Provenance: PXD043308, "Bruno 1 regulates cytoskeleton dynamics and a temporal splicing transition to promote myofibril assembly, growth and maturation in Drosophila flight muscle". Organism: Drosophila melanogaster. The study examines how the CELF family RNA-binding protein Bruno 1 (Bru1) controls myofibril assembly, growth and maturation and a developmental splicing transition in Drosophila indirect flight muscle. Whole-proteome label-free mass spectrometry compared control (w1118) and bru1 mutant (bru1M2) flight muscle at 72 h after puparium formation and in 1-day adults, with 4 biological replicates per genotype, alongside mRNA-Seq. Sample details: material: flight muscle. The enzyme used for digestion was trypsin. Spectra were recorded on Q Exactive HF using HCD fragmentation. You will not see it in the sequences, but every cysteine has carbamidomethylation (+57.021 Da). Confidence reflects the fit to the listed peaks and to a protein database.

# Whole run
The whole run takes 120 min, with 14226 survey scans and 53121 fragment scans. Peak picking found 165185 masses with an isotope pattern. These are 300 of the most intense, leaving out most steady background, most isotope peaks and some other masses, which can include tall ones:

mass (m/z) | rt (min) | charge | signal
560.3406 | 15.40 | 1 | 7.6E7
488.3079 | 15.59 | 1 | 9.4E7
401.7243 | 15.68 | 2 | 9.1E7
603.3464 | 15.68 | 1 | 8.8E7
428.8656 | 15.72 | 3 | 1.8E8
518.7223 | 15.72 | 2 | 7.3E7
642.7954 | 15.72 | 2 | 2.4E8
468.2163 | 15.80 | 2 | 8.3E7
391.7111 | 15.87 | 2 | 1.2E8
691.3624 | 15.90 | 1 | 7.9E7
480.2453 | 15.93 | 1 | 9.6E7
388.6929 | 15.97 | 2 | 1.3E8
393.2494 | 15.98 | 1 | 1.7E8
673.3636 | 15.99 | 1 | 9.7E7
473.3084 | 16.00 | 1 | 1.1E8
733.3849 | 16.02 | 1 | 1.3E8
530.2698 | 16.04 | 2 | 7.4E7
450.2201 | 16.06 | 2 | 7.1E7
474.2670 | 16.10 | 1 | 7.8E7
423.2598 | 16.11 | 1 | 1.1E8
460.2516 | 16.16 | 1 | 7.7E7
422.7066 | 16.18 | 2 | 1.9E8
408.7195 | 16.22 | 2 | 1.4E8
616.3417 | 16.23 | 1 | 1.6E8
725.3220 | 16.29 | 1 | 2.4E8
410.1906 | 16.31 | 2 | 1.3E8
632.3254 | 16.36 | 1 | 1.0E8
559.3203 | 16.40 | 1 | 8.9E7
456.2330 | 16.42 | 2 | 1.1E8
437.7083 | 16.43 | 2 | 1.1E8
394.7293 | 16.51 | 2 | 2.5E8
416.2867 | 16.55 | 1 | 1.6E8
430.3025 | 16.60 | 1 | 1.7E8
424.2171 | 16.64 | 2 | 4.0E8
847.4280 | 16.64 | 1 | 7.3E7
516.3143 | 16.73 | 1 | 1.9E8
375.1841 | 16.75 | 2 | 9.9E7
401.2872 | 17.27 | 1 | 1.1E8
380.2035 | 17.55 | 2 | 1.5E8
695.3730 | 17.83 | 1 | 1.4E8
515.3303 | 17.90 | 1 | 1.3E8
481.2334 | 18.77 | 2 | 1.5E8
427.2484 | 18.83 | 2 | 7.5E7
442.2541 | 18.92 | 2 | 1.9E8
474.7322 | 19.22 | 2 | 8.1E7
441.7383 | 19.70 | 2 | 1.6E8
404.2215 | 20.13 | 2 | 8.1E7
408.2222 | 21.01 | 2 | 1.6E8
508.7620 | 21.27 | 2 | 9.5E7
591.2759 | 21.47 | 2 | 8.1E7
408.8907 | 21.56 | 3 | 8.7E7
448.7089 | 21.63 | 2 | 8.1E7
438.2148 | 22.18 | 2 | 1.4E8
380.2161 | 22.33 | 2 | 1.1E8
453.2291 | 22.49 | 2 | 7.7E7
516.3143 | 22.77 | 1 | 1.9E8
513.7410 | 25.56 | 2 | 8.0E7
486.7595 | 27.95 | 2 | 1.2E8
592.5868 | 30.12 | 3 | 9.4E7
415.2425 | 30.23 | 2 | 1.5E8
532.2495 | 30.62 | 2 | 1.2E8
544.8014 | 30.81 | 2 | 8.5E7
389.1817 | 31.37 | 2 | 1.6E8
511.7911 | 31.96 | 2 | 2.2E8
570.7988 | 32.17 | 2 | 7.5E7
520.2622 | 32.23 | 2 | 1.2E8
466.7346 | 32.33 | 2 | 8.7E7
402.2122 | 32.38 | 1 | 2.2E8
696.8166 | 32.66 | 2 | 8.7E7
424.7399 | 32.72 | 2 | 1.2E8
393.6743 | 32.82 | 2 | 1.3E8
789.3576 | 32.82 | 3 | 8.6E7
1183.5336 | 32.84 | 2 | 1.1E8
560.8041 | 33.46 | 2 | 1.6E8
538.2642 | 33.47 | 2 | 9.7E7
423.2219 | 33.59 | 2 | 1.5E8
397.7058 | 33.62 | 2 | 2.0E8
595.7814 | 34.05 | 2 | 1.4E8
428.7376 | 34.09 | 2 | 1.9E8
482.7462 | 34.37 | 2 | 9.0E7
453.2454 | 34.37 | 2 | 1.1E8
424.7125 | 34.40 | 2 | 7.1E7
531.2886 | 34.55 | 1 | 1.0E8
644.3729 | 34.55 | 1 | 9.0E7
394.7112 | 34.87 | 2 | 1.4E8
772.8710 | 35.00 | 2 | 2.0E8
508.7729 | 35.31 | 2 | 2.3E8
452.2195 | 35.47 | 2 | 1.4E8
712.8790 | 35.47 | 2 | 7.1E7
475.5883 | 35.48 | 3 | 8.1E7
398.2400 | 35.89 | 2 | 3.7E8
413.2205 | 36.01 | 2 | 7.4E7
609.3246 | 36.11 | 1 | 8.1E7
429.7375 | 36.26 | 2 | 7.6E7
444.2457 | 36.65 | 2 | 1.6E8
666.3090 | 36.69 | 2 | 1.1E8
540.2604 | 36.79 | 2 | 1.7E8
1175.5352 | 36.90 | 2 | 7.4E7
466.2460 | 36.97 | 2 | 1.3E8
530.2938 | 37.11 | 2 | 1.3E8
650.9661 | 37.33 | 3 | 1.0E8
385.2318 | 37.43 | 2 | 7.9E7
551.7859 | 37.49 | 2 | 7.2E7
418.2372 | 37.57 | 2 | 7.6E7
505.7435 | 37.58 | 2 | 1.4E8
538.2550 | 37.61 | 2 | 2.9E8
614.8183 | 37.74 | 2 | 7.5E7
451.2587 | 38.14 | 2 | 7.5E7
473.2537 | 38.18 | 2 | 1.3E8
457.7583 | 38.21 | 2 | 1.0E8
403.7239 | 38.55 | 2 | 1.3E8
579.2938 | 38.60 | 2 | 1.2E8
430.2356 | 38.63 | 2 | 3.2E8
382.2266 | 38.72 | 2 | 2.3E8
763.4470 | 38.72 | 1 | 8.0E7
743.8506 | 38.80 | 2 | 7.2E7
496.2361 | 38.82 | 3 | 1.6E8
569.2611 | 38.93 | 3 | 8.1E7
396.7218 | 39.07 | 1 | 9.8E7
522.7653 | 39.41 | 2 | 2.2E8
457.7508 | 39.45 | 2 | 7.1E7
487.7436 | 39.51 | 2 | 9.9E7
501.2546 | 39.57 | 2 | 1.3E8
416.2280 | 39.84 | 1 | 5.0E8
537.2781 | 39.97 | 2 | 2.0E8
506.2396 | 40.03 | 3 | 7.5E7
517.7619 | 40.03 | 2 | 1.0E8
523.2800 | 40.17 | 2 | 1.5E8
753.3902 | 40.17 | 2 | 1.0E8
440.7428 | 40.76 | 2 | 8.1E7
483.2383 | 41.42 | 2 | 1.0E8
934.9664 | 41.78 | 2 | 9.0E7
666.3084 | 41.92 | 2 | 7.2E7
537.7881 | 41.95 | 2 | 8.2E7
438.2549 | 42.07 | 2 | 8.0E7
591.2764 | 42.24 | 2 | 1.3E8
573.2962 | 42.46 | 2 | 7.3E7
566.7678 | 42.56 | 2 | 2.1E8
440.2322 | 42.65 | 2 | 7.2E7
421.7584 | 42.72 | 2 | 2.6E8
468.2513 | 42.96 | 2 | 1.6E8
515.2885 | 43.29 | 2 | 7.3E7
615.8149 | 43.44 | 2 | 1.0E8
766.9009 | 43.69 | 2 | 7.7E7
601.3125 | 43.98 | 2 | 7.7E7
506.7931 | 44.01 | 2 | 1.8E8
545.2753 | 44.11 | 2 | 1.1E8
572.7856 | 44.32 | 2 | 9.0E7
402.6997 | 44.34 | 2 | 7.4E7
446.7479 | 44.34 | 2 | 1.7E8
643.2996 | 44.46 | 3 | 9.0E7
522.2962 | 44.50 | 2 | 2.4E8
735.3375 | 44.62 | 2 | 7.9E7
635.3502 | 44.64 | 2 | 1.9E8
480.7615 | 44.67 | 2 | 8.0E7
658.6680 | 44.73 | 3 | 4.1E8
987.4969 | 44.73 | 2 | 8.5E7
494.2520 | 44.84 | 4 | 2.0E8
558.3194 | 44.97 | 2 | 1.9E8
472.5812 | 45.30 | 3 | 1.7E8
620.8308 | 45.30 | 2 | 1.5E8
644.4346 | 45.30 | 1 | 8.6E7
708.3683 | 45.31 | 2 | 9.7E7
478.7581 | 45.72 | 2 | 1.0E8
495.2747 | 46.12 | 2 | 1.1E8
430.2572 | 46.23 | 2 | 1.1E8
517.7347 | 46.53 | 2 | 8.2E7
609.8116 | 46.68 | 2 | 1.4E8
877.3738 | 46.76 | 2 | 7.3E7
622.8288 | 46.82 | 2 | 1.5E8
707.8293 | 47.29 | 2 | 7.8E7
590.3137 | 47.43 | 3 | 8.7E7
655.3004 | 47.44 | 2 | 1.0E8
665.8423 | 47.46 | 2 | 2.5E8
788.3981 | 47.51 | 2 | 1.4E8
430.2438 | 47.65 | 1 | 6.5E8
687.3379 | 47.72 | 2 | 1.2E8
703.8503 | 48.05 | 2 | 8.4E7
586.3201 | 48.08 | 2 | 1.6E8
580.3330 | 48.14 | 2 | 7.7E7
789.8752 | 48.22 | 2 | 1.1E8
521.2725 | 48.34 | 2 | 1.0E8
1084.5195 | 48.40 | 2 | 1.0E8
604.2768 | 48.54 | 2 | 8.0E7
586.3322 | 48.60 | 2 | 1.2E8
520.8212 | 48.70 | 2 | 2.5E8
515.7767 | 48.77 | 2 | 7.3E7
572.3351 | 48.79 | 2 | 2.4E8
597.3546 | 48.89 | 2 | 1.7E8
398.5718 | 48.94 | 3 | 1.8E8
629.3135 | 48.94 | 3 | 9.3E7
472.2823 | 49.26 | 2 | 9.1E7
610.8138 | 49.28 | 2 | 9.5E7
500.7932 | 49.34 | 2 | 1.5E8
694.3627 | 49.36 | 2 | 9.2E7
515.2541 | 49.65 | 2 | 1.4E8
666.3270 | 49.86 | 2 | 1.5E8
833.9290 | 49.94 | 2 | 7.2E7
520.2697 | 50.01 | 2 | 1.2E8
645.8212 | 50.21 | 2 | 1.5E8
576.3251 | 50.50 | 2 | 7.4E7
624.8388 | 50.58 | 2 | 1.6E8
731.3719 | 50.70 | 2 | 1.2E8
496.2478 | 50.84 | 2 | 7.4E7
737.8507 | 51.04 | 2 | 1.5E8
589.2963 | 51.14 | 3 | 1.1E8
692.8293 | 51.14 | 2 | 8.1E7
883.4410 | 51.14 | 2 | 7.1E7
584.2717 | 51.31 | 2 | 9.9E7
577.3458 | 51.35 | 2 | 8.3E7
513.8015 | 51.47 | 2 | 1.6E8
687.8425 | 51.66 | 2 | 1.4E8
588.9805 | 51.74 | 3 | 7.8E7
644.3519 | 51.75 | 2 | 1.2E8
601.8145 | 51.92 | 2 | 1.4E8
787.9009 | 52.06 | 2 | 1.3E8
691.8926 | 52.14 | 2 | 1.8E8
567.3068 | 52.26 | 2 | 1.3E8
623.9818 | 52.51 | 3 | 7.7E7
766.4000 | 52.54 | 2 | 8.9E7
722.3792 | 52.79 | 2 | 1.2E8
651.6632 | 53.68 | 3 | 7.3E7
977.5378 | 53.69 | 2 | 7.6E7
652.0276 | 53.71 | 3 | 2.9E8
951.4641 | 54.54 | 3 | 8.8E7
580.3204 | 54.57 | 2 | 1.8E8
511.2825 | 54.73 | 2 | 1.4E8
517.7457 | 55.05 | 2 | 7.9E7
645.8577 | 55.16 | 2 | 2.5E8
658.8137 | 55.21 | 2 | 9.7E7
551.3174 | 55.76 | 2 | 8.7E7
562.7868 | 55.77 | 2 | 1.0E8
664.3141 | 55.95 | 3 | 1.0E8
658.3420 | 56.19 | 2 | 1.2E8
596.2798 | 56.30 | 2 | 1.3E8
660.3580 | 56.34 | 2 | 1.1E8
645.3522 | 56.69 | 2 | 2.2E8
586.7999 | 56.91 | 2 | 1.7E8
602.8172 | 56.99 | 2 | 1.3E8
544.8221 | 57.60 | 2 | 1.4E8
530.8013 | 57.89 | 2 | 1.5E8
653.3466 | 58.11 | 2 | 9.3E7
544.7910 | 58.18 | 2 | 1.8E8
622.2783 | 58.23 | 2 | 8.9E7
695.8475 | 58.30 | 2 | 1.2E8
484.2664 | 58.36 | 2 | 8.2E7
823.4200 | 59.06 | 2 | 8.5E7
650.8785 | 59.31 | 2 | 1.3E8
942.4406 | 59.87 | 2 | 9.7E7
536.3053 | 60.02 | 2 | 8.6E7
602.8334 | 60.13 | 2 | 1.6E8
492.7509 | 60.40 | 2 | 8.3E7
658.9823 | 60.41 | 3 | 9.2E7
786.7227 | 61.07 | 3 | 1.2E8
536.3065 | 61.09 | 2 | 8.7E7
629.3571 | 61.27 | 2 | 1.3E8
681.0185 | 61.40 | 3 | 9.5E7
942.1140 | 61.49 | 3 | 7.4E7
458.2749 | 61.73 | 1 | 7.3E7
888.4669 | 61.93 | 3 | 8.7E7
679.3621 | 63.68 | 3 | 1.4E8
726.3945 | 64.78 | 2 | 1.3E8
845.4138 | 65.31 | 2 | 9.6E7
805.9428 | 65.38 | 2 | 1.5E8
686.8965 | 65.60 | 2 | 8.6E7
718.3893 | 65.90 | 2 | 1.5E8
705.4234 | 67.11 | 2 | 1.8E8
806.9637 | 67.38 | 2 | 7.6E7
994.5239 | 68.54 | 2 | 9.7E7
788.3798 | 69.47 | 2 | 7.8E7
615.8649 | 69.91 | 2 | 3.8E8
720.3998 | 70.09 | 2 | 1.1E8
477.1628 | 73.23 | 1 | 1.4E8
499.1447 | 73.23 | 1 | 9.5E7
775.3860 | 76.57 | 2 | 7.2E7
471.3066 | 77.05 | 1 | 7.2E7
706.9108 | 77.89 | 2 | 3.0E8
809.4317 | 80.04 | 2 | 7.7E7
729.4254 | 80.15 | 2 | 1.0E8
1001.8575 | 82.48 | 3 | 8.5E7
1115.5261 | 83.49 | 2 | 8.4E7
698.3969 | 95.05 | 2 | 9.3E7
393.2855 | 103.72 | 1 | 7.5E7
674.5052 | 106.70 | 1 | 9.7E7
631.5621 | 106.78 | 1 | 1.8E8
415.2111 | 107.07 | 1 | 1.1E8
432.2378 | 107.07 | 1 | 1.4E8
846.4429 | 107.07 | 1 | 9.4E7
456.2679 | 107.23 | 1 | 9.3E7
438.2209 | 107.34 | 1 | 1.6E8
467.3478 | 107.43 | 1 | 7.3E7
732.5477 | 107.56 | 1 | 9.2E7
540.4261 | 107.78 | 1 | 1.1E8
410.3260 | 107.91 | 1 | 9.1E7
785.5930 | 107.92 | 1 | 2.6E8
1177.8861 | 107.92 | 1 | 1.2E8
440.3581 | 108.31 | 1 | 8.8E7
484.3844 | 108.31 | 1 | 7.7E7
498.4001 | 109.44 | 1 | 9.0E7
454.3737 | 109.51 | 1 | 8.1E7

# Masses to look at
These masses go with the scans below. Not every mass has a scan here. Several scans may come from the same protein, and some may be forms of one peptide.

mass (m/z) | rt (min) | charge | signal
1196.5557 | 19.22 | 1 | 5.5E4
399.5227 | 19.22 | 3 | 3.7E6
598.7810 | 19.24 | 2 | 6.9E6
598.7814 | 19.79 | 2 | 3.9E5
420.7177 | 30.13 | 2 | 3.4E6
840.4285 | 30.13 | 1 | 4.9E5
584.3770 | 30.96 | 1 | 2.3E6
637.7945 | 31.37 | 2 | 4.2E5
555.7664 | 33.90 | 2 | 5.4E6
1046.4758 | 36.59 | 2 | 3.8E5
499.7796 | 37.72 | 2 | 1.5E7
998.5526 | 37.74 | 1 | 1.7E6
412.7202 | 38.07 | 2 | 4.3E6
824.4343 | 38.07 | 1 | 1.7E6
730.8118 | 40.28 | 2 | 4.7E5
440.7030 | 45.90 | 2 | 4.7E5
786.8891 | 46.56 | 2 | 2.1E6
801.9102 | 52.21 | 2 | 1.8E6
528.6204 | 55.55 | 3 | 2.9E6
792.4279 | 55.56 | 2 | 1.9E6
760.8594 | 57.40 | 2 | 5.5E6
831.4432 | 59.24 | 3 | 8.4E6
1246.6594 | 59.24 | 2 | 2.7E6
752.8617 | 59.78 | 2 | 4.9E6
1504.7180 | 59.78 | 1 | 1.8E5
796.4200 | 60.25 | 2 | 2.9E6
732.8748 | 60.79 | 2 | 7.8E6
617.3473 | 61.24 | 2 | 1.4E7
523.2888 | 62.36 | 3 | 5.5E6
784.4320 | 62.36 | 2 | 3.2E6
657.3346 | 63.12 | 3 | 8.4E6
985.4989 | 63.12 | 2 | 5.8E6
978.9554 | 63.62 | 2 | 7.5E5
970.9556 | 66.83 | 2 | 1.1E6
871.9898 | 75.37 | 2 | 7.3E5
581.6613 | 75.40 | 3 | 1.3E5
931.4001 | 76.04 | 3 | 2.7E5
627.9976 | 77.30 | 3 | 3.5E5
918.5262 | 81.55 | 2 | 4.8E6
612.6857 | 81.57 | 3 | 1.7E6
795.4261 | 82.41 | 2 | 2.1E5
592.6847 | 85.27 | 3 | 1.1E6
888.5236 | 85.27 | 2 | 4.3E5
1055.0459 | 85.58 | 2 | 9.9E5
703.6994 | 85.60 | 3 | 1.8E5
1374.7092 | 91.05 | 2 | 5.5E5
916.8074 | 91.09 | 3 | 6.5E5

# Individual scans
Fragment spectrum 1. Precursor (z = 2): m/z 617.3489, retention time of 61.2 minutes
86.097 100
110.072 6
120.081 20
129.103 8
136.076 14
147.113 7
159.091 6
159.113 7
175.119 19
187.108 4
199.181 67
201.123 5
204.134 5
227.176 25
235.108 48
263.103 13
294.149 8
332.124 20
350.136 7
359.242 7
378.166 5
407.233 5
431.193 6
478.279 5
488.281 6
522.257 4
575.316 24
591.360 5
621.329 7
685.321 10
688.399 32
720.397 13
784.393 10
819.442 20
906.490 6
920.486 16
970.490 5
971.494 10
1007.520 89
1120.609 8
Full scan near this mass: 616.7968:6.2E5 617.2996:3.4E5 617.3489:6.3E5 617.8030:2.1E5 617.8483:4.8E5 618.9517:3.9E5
Rank 1: ILSTMLSEAIR, probability 99%
Peak assignments: imm. L/I 86.097, y9 1007.520, a2 199.181, y6 688.399, b2 227.176, y5 575.316, y7 819.442, y1 175.119, y8 920.486, y10 1120.609, y3 359.242, y4 488.281, int(LS) 201.123

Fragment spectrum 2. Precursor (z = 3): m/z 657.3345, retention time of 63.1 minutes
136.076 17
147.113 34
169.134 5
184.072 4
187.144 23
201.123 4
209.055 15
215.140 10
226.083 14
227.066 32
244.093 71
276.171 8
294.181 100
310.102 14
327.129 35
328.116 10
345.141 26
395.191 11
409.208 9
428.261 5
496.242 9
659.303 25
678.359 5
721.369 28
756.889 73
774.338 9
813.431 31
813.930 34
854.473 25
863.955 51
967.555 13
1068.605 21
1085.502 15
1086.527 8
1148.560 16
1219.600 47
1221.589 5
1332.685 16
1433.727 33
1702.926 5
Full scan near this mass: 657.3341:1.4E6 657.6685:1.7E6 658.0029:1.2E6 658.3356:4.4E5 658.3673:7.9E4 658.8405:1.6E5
Rank 1: DQTLASLRPTLDYSDFK, probability 99%
Peak assignments: y2 294.181, y13++ 756.889, b2 244.093, y15++ 863.955, b3-H2O 327.129, y14++ isotope 813.930, y1 147.113, b2-NH3 227.066, y14++ 813.431, y12++ 721.369, b3 345.141, y5 659.303, int(TL-CO) 187.144, imm. Y 136.076, b2-H2O 226.083, int(TL) 215.140, b3-NH3 328.116, y4 496.242, y6 774.338, y3 409.208, y2-H2O 276.171, int(ASLR) 428.261, int(SL) 201.123

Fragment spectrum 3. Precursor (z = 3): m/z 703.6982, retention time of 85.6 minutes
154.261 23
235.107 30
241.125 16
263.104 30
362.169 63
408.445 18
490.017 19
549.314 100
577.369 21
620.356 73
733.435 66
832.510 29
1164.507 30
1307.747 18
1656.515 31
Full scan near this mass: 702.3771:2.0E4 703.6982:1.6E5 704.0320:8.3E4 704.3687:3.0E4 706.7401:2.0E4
Rank 1: FSGGNLEVMNDLVLAGFLGR, probability 90%
Peak assignments: y5 549.314, y6 620.356, y7 733.435, b11 1164.507, b2 235.107, y8 832.510

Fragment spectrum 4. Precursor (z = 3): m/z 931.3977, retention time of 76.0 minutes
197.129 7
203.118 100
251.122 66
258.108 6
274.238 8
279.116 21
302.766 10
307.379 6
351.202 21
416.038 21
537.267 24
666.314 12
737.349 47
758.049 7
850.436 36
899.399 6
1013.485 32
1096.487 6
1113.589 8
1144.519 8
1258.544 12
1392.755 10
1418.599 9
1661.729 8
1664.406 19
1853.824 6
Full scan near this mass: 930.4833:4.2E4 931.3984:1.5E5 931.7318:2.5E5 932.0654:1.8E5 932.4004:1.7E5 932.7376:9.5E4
Rank 1: FMSDQEAWHELCNMYLAEGEFGK, probability 90%
Peak assignments: a2 251.122, y7 737.349, y8 850.436, y9 1013.485, y5 537.267, y3 351.202, b2 279.116, y6 666.314, y12 1418.599, y10 1144.519, int(QE) 258.108, y15++ 899.399

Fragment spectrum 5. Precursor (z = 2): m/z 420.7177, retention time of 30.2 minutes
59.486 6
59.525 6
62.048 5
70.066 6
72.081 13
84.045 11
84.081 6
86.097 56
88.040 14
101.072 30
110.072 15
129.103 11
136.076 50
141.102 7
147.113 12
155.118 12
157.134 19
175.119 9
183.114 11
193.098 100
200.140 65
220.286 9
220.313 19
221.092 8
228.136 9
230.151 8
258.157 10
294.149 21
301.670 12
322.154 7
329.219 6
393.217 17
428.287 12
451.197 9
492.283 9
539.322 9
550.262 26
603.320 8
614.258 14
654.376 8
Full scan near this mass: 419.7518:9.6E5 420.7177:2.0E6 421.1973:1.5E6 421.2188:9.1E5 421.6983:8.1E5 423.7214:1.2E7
Rank 1: GYQVVM[+15.9949]K, probability 99%
Peak assignments: a2 193.098, imm. Y 136.076, imm. Q 101.072, y2 294.149, y3 393.217, imm. V 72.081, y1 147.113, y4-CH4SO 428.287, imm. Q-NH3 84.045, y1-H2O 129.103, y4 492.283, b2 221.092, y2-CH4SO 230.151, y5-NH3 603.320, y3-CH4SO 329.219, imm. K-NH3 84.081

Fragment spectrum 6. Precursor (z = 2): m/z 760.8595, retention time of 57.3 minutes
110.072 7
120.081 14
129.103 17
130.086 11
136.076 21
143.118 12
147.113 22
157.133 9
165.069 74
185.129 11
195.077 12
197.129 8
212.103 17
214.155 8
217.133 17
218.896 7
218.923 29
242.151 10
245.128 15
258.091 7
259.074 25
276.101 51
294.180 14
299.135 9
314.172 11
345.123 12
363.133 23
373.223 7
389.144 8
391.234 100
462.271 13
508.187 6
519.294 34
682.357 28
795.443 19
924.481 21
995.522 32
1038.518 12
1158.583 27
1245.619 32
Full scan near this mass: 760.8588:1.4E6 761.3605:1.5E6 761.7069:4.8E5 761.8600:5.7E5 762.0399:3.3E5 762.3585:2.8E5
Rank 1: M[+15.9949]QSYAELYGAPFK, probability 99%
Peak assignments: y3 391.234, b2 276.101, y5 519.294, y9 995.522, y11 1245.619, y6 682.357, y10 1158.583, b2-NH3 259.074, b3 363.133, y1 147.113, y8 924.481, imm. Y 136.076, y7 795.443, y1-H2O 129.103, b2-CH4SO 212.103, int(PF-CO) 217.133, int(PF) 245.128, imm. F 120.081, y2 294.180, y4 462.271, b3-H2O 345.123, int(AEL) 314.172, y1-NH3 130.086, b3-CH4SO 299.135, y3-H2O 373.223, b2-H2O 258.091, b4-H2O 508.187

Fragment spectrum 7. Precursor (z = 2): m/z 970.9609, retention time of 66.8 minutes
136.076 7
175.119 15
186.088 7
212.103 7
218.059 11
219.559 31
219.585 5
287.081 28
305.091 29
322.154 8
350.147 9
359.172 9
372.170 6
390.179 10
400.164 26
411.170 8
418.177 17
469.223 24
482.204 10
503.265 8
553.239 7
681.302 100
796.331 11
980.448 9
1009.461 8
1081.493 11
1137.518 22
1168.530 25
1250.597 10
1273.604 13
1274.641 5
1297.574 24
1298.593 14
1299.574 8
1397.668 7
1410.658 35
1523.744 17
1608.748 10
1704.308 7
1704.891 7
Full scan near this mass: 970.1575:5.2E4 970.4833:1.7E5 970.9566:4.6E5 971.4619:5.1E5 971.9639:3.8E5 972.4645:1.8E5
Rank 1: CGSIILESTALDPDMYR, probability 99%
Peak assignments: y5 681.302, y12 1410.658, b3 305.091, b3-H2O 287.081, b4-H2O 400.164, y10 1168.530, y3 469.223, y11 1297.574, y13 1523.744, b4 418.177, y1 175.119, y6 796.331, y9 1081.493, b2 218.059, a4 390.179, y8 980.448, imm. Y 136.076

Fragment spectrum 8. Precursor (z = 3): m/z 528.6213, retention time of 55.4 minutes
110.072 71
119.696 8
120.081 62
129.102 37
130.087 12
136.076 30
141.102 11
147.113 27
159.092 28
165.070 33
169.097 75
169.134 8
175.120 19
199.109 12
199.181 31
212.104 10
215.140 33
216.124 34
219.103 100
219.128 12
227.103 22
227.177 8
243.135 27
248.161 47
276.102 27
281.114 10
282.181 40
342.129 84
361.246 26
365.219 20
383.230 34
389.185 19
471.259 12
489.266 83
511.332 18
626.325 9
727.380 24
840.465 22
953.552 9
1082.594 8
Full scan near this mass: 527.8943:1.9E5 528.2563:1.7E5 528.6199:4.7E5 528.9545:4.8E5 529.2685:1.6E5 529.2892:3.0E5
Rank 1: M[+15.9949]QLLEIITHPGTSK, probability 99%
Peak assignments: y5 489.266, imm. H 110.072, y1-H2O 129.102, y3-H2O++ 159.092, b2 276.102, y1 147.113, y7 727.380, y8 840.465, b3 389.185, y5-H2O 471.259, y1-NH3 130.087, b2-CH4SO 212.104, y6 626.325, y9 953.552, y10 1082.594

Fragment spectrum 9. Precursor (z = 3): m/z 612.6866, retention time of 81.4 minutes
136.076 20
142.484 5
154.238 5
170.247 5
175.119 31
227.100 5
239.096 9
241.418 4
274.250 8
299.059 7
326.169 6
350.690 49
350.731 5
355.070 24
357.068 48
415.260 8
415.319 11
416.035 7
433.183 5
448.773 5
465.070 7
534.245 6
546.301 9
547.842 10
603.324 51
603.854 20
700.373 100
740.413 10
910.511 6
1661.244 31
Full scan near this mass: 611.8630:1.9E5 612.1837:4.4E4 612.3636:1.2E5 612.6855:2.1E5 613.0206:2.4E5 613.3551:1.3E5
Rank 1: LGLPEVMLGLLPGGGGTVR, probability 90%
Peak assignments: y8 700.373, y7 603.324, y8++ 350.690, y1 175.119, b7 740.413, y6 546.301, int(PEV) 326.169, b9 910.511

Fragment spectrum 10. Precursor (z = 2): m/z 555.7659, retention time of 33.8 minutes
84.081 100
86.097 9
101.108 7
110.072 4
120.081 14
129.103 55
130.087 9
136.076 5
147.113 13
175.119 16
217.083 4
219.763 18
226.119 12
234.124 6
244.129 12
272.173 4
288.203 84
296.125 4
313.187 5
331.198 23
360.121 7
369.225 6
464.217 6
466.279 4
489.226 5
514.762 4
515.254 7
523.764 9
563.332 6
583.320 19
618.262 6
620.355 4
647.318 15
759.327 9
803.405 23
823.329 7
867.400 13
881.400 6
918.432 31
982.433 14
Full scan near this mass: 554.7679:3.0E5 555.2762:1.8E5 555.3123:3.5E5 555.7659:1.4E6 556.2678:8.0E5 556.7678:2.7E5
Rank 1: KDRM[+15.9949]DSSQK, probability 65%
Peak assignments: imm. K-NH3 84.081, y1-H2O 129.103, y8-CH4SO 918.432, y7-CH4SO 803.405, y8 982.433, y1 147.113, y7 867.400, b2-H2O 226.119, b2 244.129, prec-CH4SO++ 523.764, y1-NH3 130.087, a1 101.108
Looks chimeric with: NFNNGPPPPR, charge 2, m/z 555.28; its peaks: y1 175.119, y2 272.173, y3 369.225, y4 466.279, y5 563.332, y6 620.355

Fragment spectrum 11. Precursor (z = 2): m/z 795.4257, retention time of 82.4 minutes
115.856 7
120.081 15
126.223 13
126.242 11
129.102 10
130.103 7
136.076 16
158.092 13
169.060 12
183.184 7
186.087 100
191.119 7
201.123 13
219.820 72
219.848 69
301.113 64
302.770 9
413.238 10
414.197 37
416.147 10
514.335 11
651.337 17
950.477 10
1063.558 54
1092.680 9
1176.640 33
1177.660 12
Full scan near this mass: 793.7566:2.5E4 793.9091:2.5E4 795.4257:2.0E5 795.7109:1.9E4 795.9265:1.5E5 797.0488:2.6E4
Rank 1: NADIIIEAVFEDIK, probability 90%
Peak assignments: b2 186.087, b3 301.113, y9 1063.558, b4 414.197, y10 1176.640, y5 651.337, imm. F 120.081, a2 158.092, b2-NH3 169.060, y1-H2O 129.102, y8 950.477, int(ADII) 413.238

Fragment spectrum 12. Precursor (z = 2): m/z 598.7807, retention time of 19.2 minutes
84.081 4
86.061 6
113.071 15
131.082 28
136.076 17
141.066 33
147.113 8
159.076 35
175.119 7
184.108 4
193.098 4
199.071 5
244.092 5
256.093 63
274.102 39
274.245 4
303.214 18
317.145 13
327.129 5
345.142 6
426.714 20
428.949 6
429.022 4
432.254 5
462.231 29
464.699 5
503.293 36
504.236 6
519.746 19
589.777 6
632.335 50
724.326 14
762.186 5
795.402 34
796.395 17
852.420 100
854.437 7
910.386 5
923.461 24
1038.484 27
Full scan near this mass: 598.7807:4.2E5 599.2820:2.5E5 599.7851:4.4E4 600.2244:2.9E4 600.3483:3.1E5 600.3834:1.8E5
Rank 1: GTDAGYEAERK, probability 99%
Peak assignments: y7 852.420, b3-H2O 256.093, y5 632.335, b3 274.102, y4 503.293, b2 159.076, y6 795.402, b2-H2O 141.066, y8++ 462.231, a2 131.082, y9 1038.484, y8 923.461, y7++ 426.714, y9++ 519.746, y2 303.214, imm. Y 136.076, a4 317.145, y1 147.113, b4 345.142, prec-H2O++ 589.777, y3 432.254, int(DAG) 244.092, b4-H2O 327.129, imm. K-NH3 84.081

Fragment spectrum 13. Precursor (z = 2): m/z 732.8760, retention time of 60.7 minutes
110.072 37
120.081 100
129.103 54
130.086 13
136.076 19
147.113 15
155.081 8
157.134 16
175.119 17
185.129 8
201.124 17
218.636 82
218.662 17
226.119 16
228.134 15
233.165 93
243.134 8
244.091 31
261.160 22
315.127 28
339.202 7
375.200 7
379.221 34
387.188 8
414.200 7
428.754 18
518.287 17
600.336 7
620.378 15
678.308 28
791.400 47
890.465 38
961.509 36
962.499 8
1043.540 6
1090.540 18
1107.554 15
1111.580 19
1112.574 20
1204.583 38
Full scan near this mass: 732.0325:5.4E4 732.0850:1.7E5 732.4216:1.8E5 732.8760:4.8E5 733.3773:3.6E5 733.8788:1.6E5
Rank 1: FINEAVLCLEEK, probability 99%
Peak assignments: imm. F 120.081, a2 233.165, y1-H2O 129.103, y6 791.400, y10 1204.583, y7 890.465, y8 961.509, int(NE) 244.091, y5 678.308, b2 261.160, y9 1090.540, y4 518.287, int(IN) 228.134, y1 147.113, y1-NH3 130.086, int(LE) 243.134, y3-H2O 387.188, b3 375.200, int(NEAV) 414.200, b9-NH3 1043.540

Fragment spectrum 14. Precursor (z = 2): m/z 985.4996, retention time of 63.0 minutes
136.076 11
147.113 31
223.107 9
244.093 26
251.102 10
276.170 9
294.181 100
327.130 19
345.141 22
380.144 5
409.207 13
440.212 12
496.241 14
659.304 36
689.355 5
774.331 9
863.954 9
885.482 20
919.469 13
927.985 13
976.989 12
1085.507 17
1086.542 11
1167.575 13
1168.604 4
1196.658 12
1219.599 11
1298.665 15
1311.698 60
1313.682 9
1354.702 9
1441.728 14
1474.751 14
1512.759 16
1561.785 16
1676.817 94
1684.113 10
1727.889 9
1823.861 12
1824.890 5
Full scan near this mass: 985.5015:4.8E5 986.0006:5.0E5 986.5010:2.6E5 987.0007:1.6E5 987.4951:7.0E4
Same neutral mass as scan 2, at another charge and at about the same time. The peaks in common include that scan's b3, y1, y2, y3, y4, y5, y6 and y15++.
Rank 1: DQTLASLRPTLDYSDFK, probability 99%
Peak assignments: y2 294.181, b15 1676.817, b12 1311.698, y5 659.304, y1 147.113, b2 244.093, b3 345.141, b8 885.482, b3-H2O 327.130, y9 1085.507, b14 1561.785, y13 1512.759, b13 1474.751, y4 496.241, y12 1441.728, y16++ 927.985, y16-NH3++ 919.469, y3 409.207, b4-H2O 440.212, b11 1196.658, b16 1823.861, prec-NH3++ 976.989, imm. Y 136.076, int(YS) 251.102, y6 774.331, y11 1354.702, y2-H2O 276.170, y15++ 863.954, int(YS-CO) 223.107

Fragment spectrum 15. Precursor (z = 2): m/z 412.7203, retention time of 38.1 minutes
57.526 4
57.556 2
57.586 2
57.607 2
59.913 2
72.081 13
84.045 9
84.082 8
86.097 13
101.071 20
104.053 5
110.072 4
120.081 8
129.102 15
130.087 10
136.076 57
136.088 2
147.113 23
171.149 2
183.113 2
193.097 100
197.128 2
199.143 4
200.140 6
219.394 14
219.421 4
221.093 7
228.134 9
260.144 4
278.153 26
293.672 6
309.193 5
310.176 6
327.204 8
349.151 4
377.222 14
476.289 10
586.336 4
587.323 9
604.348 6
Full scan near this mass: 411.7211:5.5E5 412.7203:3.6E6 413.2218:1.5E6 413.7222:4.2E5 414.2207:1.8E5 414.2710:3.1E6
Compared with scan 5, the neutral mass is about 15.99 Da lighter. The peaks in common include scan 5's b2 and y1. Moved by the same mass: scan 5's y2 to 278.153, y3 to 377.222, y4 to 476.289.
Rank 1: GYQVVMK, probability 99%
Peak assignments: a2 193.097, imm. Y 136.076, y2 278.153, y1 147.113, imm. Q 101.071, y1-H2O 129.102, y3 377.222, imm. V 72.081, y4 476.289, y1-NH3 130.087, imm. Q-NH3 84.045, int(QV) 228.134, y5-NH3 587.323, imm. K-NH3 84.082, int(QVV) 327.204, b2 221.093, y5 604.348, int(QV-CO) 200.140, imm. M 104.053, int(VV) 199.143, b3 349.151, y2-H2O 260.144, int(VV-CO) 171.149

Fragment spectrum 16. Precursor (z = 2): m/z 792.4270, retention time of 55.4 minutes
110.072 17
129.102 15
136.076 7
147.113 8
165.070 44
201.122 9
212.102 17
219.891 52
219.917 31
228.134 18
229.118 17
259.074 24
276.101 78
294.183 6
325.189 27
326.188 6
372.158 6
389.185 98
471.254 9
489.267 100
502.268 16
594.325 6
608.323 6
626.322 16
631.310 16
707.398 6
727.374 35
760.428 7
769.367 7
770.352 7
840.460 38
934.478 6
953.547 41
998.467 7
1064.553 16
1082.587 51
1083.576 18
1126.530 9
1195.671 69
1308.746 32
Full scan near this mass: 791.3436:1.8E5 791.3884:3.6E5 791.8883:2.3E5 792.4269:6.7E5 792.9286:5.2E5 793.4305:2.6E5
The same neutral mass as scan 8, at another charge and at about the same time. The peaks in common include scan 8's b3, y1, y5, y6, y7, y8, y9 and y10.
Rank 1: M[+15.9949]QLLEIITHPGTSK, probability 99%
Peak assignments: y5 489.267, b3 389.185, b2 276.101, y11 1195.671, y10 1082.587, y9 953.547, y8 840.460, y7 727.374, y12 1308.746, b3-CH4SO 325.189, b2-NH3 259.074, imm. H 110.072, b2-CH4SO 212.102, b4 502.268, y6 626.322, b5 631.310, y1-H2O 129.102, y5-H2O 471.254, y1 147.113, prec-CH4SO++ 760.428, y6-H2O 608.323, b3-NH3 372.158

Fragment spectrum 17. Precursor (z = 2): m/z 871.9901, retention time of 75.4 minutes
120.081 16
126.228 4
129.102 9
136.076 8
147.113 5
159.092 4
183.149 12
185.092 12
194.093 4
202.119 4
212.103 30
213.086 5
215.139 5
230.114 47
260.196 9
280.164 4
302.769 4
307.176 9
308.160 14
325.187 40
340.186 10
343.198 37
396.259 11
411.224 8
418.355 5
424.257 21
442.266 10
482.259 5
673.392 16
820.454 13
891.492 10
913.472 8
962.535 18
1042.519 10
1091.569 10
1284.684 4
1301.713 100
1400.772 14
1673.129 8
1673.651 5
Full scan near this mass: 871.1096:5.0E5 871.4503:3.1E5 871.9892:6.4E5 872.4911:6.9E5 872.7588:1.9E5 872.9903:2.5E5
Rank 1: QTIVPLEAAFGNLEIK, probability 99%
Peak assignments: y12 1301.713, b2 230.114, b3-H2O 325.187, b3 343.198, b2-H2O 212.103, b4-H2O 424.257, y9 962.535, y6 673.392, imm. F 120.081, y13 1400.772, y7 820.454, b4 442.266, y8 891.492, int(PLE) 340.186, y10 1091.569, y1-H2O 129.102, y2 260.196, int(PLEA) 411.224, int(TI) 215.139, int(PLEAA) 482.259, y1 147.113, b2-NH3 213.086, a2 202.119, y12-NH3 1284.684

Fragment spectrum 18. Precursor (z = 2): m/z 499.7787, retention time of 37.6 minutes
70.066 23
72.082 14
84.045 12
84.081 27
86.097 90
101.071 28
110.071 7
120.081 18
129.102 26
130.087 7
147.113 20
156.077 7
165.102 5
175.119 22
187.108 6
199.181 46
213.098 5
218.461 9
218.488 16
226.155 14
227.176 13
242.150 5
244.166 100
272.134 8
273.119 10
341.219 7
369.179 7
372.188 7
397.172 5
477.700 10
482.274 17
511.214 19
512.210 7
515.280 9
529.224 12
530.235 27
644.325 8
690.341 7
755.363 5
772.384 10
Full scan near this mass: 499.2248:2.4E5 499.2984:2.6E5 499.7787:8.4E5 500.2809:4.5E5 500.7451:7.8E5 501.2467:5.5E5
Rank 1: LLQEGVDPK, probability 99%
Peak assignments: y2 244.166, imm. L/I 86.097, a2 199.181, imm. Q 101.071, imm. K-NH3 84.081, y1-H2O 129.102, imm. P 70.066, y1 147.113, imm. V 72.082, y2-H2O 226.155, b2 227.176, imm. E-H2O 84.045, y7 772.384, y5 515.280, y6 644.325, int(GVDP) 369.179, y1-NH3 130.087, y7-NH3 755.363, int(LQ) 242.150

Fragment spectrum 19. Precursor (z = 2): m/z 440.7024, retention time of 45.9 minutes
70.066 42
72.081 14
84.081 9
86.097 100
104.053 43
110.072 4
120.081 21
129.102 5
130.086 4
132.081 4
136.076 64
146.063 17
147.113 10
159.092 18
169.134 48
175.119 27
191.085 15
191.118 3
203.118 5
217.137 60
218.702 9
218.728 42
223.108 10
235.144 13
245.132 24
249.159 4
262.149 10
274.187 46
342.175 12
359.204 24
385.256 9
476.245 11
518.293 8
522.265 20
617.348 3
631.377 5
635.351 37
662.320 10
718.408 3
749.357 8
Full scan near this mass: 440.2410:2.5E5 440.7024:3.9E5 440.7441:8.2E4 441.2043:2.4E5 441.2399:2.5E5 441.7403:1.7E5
Rank 1: MSWSDVR, probability 99%
Peak assignments: y2 274.187, imm. M 104.053, y1 175.119, imm. W 159.092, a2 191.085, imm. V 72.081, y4 476.245, y5 662.320, y6 749.357

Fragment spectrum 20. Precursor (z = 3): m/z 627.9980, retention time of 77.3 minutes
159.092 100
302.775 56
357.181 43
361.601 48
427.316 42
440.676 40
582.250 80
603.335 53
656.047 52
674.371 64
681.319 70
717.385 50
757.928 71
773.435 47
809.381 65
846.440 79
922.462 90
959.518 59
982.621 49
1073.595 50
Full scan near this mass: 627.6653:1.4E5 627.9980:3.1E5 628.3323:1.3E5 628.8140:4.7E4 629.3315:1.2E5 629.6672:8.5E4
Rank 1: HSEEVVQLWVAVLEDK at M+1, probability 90%
Peak assignments: imm. W 159.092, b8 922.462, b5 582.250, b6 681.319, b7 809.381, y6 674.371, y8 959.518, y5 603.335, y7 773.435

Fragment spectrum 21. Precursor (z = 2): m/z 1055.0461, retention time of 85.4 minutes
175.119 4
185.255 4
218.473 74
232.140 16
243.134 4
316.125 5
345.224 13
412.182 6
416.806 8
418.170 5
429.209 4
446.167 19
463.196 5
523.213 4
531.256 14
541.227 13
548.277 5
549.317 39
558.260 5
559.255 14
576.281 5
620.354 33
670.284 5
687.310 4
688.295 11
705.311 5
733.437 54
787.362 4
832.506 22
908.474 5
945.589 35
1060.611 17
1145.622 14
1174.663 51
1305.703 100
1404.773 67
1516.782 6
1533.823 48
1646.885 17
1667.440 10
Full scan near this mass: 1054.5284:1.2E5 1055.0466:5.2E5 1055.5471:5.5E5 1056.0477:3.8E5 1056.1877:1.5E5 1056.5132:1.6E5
Same neutral mass as scan 3, at another charge and at about the same time. Recurring here: scan 3's y5, y6, y7 and y8.
Rank 1: FSGGNLEVMNDLVLAGFLGR, probability 99%
Peak assignments: y12 1305.703, y13 1404.773, y7 733.437, y11 1174.663, y14 1533.823, y5 549.317, y9 945.589, y6 620.354, y8 832.506, b5-NH3 446.167, y15 1646.885, y10 1060.611, y2 232.140, b6-NH3 559.255, y3 345.224, b7-NH3 688.295, y14-NH3 1516.782, b6-H2O 558.260, b6 576.281, b7 705.311, int(SGGN) 316.125, b5 463.196, int(LE) 243.134, y1 175.119, b7-H2O 687.310, b8-NH3 787.362

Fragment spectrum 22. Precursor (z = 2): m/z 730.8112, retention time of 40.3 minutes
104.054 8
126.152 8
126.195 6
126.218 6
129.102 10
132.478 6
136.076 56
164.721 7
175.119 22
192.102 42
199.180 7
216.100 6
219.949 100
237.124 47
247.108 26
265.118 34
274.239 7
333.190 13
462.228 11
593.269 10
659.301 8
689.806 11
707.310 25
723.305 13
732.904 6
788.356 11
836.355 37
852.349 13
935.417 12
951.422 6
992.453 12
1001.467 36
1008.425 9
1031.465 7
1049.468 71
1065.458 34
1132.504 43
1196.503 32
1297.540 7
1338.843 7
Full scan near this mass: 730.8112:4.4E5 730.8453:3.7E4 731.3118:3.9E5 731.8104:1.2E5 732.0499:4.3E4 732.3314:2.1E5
Rank 1: YTM[+15.9949]GGVENMESAR, probability 99%
Peak assignments: y10 1049.468, imm. Y 136.076, a2 237.124, y11-CH4SO 1132.504, y7 836.355, b2 265.118, y11 1196.503, b2-H2O 247.108, y6 707.310, y1 175.119, y3 333.190, y9 992.453, y8 935.417, y4 462.228, y5 593.269, imm. M 104.054, y12 1297.540, y10-H2O 1031.465

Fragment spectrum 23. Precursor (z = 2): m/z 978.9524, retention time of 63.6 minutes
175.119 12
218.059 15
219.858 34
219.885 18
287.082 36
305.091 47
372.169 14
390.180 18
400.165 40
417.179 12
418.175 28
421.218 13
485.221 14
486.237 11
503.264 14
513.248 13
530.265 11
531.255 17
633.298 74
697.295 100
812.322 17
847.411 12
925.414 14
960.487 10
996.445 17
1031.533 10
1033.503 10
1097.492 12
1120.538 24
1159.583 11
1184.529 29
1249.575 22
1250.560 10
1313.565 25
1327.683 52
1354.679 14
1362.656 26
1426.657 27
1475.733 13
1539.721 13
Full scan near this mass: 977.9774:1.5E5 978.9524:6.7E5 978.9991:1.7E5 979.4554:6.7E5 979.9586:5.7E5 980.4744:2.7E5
Compared with scan 7, the neutral mass is about 15.98 Da heavier. Shared peaks include that scan's b2, b3, b4 and y1. Moved by the same mass: scan 7's y5 to 697.295, y6 to 812.322, y8 to 996.445, y9 to 1097.492, y10 to 1184.529.
Rank 1: CGSIILESTALDPDM[+15.9949]YR, probability 99%
Peak assignments: y5 697.295, y5-CH4SO 633.298, b3 305.091, b4-H2O 400.165, b3-H2O 287.082, y10 1184.529, b4 418.175, y12 1426.657, y12-CH4SO 1362.656, y11 1313.565, y11-CH4SO 1249.575, a4 390.180, y6 812.322, y8 996.445, b5 531.255, b2 218.059, a5 503.264, y3 485.221, y7 925.414, y3-CH4SO 421.218, y13-CH4SO 1475.733, b5-H2O 513.248, y13 1539.721, y9 1097.492, y1 175.119

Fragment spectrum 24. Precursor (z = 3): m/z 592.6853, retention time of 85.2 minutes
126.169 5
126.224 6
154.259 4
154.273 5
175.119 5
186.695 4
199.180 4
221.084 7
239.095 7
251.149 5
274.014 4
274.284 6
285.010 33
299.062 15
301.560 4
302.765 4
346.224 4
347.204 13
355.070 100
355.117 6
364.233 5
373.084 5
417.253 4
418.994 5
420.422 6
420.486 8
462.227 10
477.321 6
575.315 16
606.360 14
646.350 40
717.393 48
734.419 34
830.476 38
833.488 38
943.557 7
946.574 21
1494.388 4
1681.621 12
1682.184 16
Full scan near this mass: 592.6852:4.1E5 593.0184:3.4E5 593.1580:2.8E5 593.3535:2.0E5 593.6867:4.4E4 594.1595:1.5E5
Rank 1: HLILEQVIIAALDTAR, probability 99%
Peak assignments: y7 717.393, y6 646.350, y8 830.476, b7 833.488, b6 734.419, b8 946.574, y5 575.315, b5 606.360, y3 347.204, y4 462.227, y9 943.557, b4 477.321, y1 175.119, b3 364.233, b2 251.149, b3-H2O 346.224, b7++ 417.253

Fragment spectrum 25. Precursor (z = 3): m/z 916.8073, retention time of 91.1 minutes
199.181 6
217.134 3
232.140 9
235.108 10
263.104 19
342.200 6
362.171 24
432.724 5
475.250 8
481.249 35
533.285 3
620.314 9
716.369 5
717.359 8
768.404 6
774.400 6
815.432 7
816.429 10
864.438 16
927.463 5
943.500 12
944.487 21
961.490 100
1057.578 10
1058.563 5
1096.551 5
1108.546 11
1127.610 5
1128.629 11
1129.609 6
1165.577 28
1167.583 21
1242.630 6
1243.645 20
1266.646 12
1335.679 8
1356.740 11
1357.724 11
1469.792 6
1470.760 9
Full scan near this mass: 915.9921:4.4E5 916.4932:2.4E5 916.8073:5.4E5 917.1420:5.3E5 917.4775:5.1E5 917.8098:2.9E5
Rank 1: ILDSPLEGDVGAVFGLGFPPFSGGPFR, probability 99%
Peak assignments: y9 961.490, y9++ 481.249, y11 1165.577, b12 1167.583, y8 864.438, b13 1266.646, y10 1108.546, int(FS) 235.108, y6 620.314, b15 1470.760, y13 1335.679, b3 342.200, b7 768.404, a2 199.181, b11 1096.551, y8++ 432.724, y5 533.285
Looks chimeric with: DFVLLDAIQVQLENGR, charge 2, m/z 915.49; its peaks: y2 232.140, b2 263.104, b3 362.171, y6 716.369, b7 774.400, y7 815.432, y8 943.500, y10 1127.610

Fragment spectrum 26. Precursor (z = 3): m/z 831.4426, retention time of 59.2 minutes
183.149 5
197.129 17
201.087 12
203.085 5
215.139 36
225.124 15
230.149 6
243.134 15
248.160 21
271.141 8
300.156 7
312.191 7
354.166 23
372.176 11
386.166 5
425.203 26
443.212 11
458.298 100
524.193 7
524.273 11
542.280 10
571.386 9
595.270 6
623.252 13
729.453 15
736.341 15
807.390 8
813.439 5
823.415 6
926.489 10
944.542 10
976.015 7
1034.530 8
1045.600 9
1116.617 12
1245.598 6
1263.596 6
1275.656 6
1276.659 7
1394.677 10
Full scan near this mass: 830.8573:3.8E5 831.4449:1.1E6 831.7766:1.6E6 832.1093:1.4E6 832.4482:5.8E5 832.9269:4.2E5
Rank 1: ELEAVVPEHCVIATNTSAIPITK, probability 99%
Peak assignments: y4 458.298, a2 215.139, b4-H2O 425.203, b3-H2O 354.166, y2 248.160, int(VP) 197.129, y7 729.453, b2-H2O 225.124, int(PEHCVI) 736.341, b2 243.134, y11 1116.617, int(EA) 201.087, b5-H2O 524.273, b4 443.212, b3 372.176, y9 944.542, y17++ 926.489, b5 542.280, y10 1045.600, y5 571.386, int(PIT) 312.191, int(EAV) 300.156, y18++ 976.015, int(PEHC) 524.193, y2-H2O 230.149, b11-H2O 1245.598, b15-NH3++ 823.415, b11 1263.596, y15++ 813.439

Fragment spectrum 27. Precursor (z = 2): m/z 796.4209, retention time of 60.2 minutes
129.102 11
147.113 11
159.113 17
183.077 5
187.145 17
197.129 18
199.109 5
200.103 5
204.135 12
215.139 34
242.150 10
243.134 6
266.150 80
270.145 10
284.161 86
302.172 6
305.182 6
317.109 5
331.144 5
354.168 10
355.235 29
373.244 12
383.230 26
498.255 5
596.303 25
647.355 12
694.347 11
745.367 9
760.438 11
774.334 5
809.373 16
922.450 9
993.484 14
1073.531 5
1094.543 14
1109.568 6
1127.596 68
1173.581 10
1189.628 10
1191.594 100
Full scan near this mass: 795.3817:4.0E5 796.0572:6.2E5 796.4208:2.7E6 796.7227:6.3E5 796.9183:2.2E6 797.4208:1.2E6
Rank 1: LTSVPTALDM[+15.9949]ELTGK, probability 90%
Peak assignments: y11 1191.594, b3-H2O 284.161, y11-CH4SO 1127.596, b2 215.139, b4-H2O 383.230, y11++ 596.303, b2-H2O 197.129, a2 187.145, y7 809.373, y10 1094.543, y2 204.135, y1-H2O 129.102, y6 694.347, y1 147.113, y11-H2O 1173.581, int(PTA) 270.145, y8 922.450, int(EL) 243.134, b3 302.172, y3 305.182, int(PT) 199.109, int(PTALD) 498.255

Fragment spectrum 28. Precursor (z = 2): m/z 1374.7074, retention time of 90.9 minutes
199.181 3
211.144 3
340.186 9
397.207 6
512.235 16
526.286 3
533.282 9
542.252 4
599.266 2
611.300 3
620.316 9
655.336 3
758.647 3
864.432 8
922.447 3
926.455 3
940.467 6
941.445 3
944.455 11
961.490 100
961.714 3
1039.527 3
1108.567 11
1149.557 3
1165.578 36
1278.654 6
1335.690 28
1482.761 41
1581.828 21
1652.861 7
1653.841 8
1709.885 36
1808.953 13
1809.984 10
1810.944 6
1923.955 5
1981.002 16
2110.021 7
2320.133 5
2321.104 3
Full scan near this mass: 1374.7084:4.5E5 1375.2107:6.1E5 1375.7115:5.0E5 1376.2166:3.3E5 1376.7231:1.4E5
Same neutral mass as scan 25, in a different charge state and at about the same time. Shared peaks include scan 25's y5, y6, y8, y9, y10, y11 and y13.
Rank 1: ILDSPLEGDVGAVFGLGFPPFSGGPFR, probability 99%
Peak assignments: y9 961.490, y14 1482.761, y17 1709.885, y11 1165.578, y13 1335.690, y15 1581.828, y20 1981.002, int(PLEGD) 512.235, y18 1808.953, y9-NH3 944.455, y10 1108.567, y5 533.282, int(PLE) 340.186, y6 620.316, y8 864.432, y21 2110.021, y16 1652.861, y12 1278.654, int(PLEG) 397.207, b9 940.467, y23 2320.133, y19 1923.955, b10 1039.527, b5 526.286, b9-H2O 922.447, b12-H2O 1149.557, a2 199.181, int(PLEGDV) 611.300, int(PL) 211.144

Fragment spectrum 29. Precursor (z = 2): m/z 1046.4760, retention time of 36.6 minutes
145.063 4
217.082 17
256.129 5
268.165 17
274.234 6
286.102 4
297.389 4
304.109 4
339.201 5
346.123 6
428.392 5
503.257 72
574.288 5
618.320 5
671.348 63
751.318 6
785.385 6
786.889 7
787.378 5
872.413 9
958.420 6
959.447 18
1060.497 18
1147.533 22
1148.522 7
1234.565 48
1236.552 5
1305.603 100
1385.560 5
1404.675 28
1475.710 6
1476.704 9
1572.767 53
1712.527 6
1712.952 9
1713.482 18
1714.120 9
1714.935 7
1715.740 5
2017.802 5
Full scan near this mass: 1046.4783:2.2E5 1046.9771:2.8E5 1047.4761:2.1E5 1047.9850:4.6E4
Rank 1: TDESSPAVASSTSSNPAPSSGR, probability 99%
Peak assignments: y14 1305.603, y5 503.257, y7 671.348, y17 1572.767, y13 1234.565, y15 1404.675, y12 1147.533, y11 1060.497, y10 959.447, b2 217.082, int(PAV) 268.165, y9 872.413, y16 isotope 1476.704, y17++ 786.889, y16 1475.710, y8 785.385, b3 346.123, int(PAVA) 339.201, int(SPA) 256.129, y6 574.288

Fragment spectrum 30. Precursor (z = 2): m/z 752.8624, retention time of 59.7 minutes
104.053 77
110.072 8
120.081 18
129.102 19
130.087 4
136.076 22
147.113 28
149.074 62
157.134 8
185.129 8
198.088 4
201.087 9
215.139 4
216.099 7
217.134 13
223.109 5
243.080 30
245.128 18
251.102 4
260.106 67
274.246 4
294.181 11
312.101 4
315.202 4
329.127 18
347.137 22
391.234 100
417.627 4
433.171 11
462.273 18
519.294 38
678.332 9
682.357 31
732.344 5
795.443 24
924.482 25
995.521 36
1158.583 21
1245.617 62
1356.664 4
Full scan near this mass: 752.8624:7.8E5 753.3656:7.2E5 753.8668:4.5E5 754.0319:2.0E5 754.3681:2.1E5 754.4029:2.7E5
Compared with scan 6, this peptide measures about 15.99 Da lighter. Shared peaks include scan 6's y4, y5, y6, y7, y8, y9, y10 and y11. Moved by the same mass: scan 6's b2 to 260.106, b3 to 347.137.
Rank 1: MQSYAELYGAPFK, probability 99%
Peak assignments: y3 391.234, imm. M 104.053, b2 260.106, y11 1245.617, y5 519.294, y9 995.521, y6 682.357, b2-NH3 243.080, y1 147.113, y8 924.482, y7 795.443, imm. Y 136.076, b3 347.137, y10 1158.583, y1-H2O 129.102, y4 462.273, b3-H2O 329.127, imm. F 120.081, int(PF) 245.128, int(PF-CO) 217.134, y2 294.181, int(AE) 201.087, y12-H2O++ 678.332, int(QS) 216.099, int(SY-CO) 223.109, y1-NH3 130.087, int(SY) 251.102, int(QS-H2O) 198.088

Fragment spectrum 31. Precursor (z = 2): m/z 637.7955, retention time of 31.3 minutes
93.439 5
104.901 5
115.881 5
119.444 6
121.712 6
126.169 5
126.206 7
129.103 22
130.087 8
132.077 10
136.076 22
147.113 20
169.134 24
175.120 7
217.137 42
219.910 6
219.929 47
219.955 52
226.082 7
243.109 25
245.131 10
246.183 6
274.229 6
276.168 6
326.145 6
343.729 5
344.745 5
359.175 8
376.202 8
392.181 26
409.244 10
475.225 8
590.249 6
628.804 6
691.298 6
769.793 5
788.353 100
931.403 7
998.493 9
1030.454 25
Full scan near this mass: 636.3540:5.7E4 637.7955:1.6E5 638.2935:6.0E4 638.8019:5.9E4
Rank 1: IMNQPTDENGR, probability 99%
Peak assignments: y7 788.353, a2 217.137, y9 1030.454, b2 245.131, y4 475.225, b3 359.175, y1 175.120, y5 590.249, y6 691.298

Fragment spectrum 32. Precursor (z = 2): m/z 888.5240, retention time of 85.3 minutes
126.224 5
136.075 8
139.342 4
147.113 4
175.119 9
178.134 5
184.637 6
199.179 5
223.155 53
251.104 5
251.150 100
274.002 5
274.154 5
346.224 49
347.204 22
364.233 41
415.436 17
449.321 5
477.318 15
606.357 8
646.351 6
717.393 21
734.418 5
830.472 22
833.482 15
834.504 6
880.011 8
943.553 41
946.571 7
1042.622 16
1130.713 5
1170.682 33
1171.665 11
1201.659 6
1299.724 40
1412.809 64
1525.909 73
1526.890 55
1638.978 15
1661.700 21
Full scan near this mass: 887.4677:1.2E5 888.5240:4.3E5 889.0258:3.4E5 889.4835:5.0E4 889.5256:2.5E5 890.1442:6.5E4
The same neutral mass as scan 24, at another charge and at about the same time. Recurring here: that scan's b7, b8, y1, y3, y6, y7, y8 and y9.
Rank 1: HLILEQVIIAALDTAR, probability 99%
Peak assignments: b2 251.150, y13 1412.809, a2 223.155, b3-H2O 346.224, y9 943.553, b3 364.233, y12 1299.724, y11 1170.682, y8 830.472, y3 347.204, y7 717.393, y10 1042.622, b4 477.318, b7 833.482, y15 1638.978, y1 175.119, b5 606.357, prec-NH3++ 880.011, b8 946.571, y6 646.351, b6 734.418, a4 449.321

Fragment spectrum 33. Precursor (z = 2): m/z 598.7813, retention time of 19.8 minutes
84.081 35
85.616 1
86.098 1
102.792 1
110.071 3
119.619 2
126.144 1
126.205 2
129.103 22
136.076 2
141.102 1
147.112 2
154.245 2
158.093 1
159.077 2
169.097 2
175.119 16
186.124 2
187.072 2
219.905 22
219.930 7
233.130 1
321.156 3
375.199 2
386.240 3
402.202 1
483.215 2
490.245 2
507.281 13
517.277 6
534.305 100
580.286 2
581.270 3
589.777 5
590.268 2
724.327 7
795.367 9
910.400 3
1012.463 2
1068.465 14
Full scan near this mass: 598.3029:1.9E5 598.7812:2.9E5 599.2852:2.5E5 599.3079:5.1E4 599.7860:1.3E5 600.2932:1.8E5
Rank 1: KGTDAGYEAER, probability 99%
Peak assignments: imm. K-NH3 84.081, y1 175.119, y10 1068.465, y7 795.367, y6 724.327, prec-H2O++ 589.777, y8 910.400, prec-NH3++ 590.268, b2 186.124, b2-NH3 169.097, imm. Y 136.076, y3 375.199, y1-NH3 158.093, b4 402.202

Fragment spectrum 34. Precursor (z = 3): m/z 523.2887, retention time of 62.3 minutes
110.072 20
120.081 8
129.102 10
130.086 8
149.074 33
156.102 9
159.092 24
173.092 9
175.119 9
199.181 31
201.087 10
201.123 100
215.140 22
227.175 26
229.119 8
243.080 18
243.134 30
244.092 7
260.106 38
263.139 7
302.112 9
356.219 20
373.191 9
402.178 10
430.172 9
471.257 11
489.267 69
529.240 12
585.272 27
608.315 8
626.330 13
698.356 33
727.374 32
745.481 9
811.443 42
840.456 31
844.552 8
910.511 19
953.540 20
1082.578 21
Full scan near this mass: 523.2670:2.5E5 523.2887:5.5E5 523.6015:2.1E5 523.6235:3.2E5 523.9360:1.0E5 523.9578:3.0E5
Compared with scan 16, this peptide measures about 16.00 Da lighter. Shared peaks include scan 16's y5, y6, y7, y8, y9 and y10. Shifted by that mass: that scan's b2 to 260.106, b3 to 373.191.
Rank 1: MQLLEIITHPGTSK, probability 99%
Peak assignments: y5 489.267, b2 260.106, y7 727.374, y8 840.456, y10 1082.578, y9 953.540, int(LLE) 356.219, imm. H 110.072, b2-NH3 243.080, y6 626.330, y5-H2O 471.257, y1-H2O 129.102, b3 373.191, y1-NH3 130.086, y6-H2O 608.315
Looks chimeric with: DIGADWVILGHSER, charge 3, m/z 523.27; its peaks: y1 175.119, b2 229.119, y5 585.272, y6 698.356, y7 811.443, y8 910.511

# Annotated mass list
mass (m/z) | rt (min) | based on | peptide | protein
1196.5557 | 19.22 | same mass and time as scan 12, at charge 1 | GTDAGYEAERK | Mtpalpha
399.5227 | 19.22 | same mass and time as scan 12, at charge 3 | GTDAGYEAERK | Mtpalpha
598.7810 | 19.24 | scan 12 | GTDAGYEAERK | Mtpalpha
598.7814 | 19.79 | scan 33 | KGTDAGYEAER | Mtpalpha
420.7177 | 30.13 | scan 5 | GYQVVM[+15.9949]K | Mtpalpha
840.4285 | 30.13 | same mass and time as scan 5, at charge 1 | GYQVVM[+15.9949]K | Mtpalpha
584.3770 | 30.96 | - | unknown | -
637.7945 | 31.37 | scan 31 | IMNQPTDENGR | Ucp4A
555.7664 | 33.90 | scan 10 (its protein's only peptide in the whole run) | KDRM[+15.9949]DSSQK (uncertain) | IP01201p (Q4V6W8), if the peptide is right (rests on one peptide)
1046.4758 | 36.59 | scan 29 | TDESSPAVASSTSSNPAPSSGR | Ucp4A
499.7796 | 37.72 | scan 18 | LLQEGVDPK | Mtpalpha
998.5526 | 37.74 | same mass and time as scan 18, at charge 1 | LLQEGVDPK | Mtpalpha
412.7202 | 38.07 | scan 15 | GYQVVMK | Mtpalpha
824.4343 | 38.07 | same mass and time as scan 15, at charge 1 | GYQVVMK | Mtpalpha
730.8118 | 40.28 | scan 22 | YTM[+15.9949]GGVENMESAR | EMC2B
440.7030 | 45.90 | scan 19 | MSWSDVR | EMC2B
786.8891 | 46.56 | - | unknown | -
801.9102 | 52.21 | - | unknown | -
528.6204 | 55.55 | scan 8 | M[+15.9949]QLLEIITHPGTSK | Mtpalpha
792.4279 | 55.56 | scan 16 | M[+15.9949]QLLEIITHPGTSK | Mtpalpha
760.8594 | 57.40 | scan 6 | M[+15.9949]QSYAELYGAPFK | Mtpalpha
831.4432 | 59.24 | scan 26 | ELEAVVPEHCVIATNTSAIPITK | Mtpalpha
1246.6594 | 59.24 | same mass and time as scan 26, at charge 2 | ELEAVVPEHCVIATNTSAIPITK | Mtpalpha
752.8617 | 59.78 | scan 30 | MQSYAELYGAPFK | Mtpalpha
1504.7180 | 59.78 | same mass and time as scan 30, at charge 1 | MQSYAELYGAPFK | Mtpalpha
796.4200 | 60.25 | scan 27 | LTSVPTALDM[+15.9949]ELTGK | Mtpalpha
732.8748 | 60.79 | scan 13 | FINEAVLCLEEK | Mtpalpha
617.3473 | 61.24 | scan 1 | ILSTMLSEAIR | Mtpalpha
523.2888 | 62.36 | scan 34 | MQLLEIITHPGTSK | Mtpalpha
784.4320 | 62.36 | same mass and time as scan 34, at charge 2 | MQLLEIITHPGTSK | Mtpalpha
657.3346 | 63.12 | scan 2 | DQTLASLRPTLDYSDFK | Mtpalpha
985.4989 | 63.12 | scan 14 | DQTLASLRPTLDYSDFK | Mtpalpha
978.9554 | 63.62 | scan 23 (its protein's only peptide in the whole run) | CGSIILESTALDPDM[+15.9949]YR | Mhc-RB (rests on one peptide)
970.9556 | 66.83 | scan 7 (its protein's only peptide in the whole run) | CGSIILESTALDPDMYR | Mhc-RB (rests on one peptide)
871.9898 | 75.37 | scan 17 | QTIVPLEAAFGNLEIK | EMC2B
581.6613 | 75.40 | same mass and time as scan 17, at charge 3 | QTIVPLEAAFGNLEIK | EMC2B
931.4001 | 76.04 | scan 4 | FMSDQEAWHELCNMYLAEGEFGK | EMC2B
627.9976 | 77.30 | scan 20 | HSEEVVQLWVAVLEDK at M+1 | EMC2B
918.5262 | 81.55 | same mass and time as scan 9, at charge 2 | LGLPEVMLGLLPGGGGTVR | Mtpalpha
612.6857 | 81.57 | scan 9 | LGLPEVMLGLLPGGGGTVR | Mtpalpha
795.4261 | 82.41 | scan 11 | NADIIIEAVFEDIK | Mtpalpha
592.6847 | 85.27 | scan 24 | HLILEQVIIAALDTAR | EMC2B
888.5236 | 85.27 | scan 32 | HLILEQVIIAALDTAR | EMC2B
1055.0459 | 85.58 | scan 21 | FSGGNLEVMNDLVLAGFLGR | Mtpalpha
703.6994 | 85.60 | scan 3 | FSGGNLEVMNDLVLAGFLGR | Mtpalpha
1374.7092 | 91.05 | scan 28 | ILDSPLEGDVGAVFGLGFPPFSGGPFR | Mtpalpha
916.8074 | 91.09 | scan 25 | ILDSPLEGDVGAVFGLGFPPFSGGPFR | Mtpalpha

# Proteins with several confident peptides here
- Scans 1, 2, 3, 5, 6, 8, 9, 11, 12, 13, 14, 15, 16, 18, 21, 25, 26, 27, 28, 30, 33 and 34: 15 peptides of Trifunctional enzyme subunit alpha, mitochondrial (Mtpalpha, Q9V397). These scans cover residues 180-198, 202-216, 326-337, 396-402, 435-465, 473-495, 518-531, 562-581, 623-642, 694-732 and 746-758 of its 783 residues.
- Scans 4, 17, 19, 20, 22, 24 and 32: 6 peptides of ER membrane protein complex subunit 2 (EMC2B, Q9VEQ2). These scans cover residues 8-14, 27-42, 51-66, 149-171, 198-210 and 265-280 of its 282 residues.
- Scans 29 and 31: 2 peptides of RH64870p (Ucp4A, Q9VX14). These scans cover residues 5-26 and 273-283 of its 340 residues.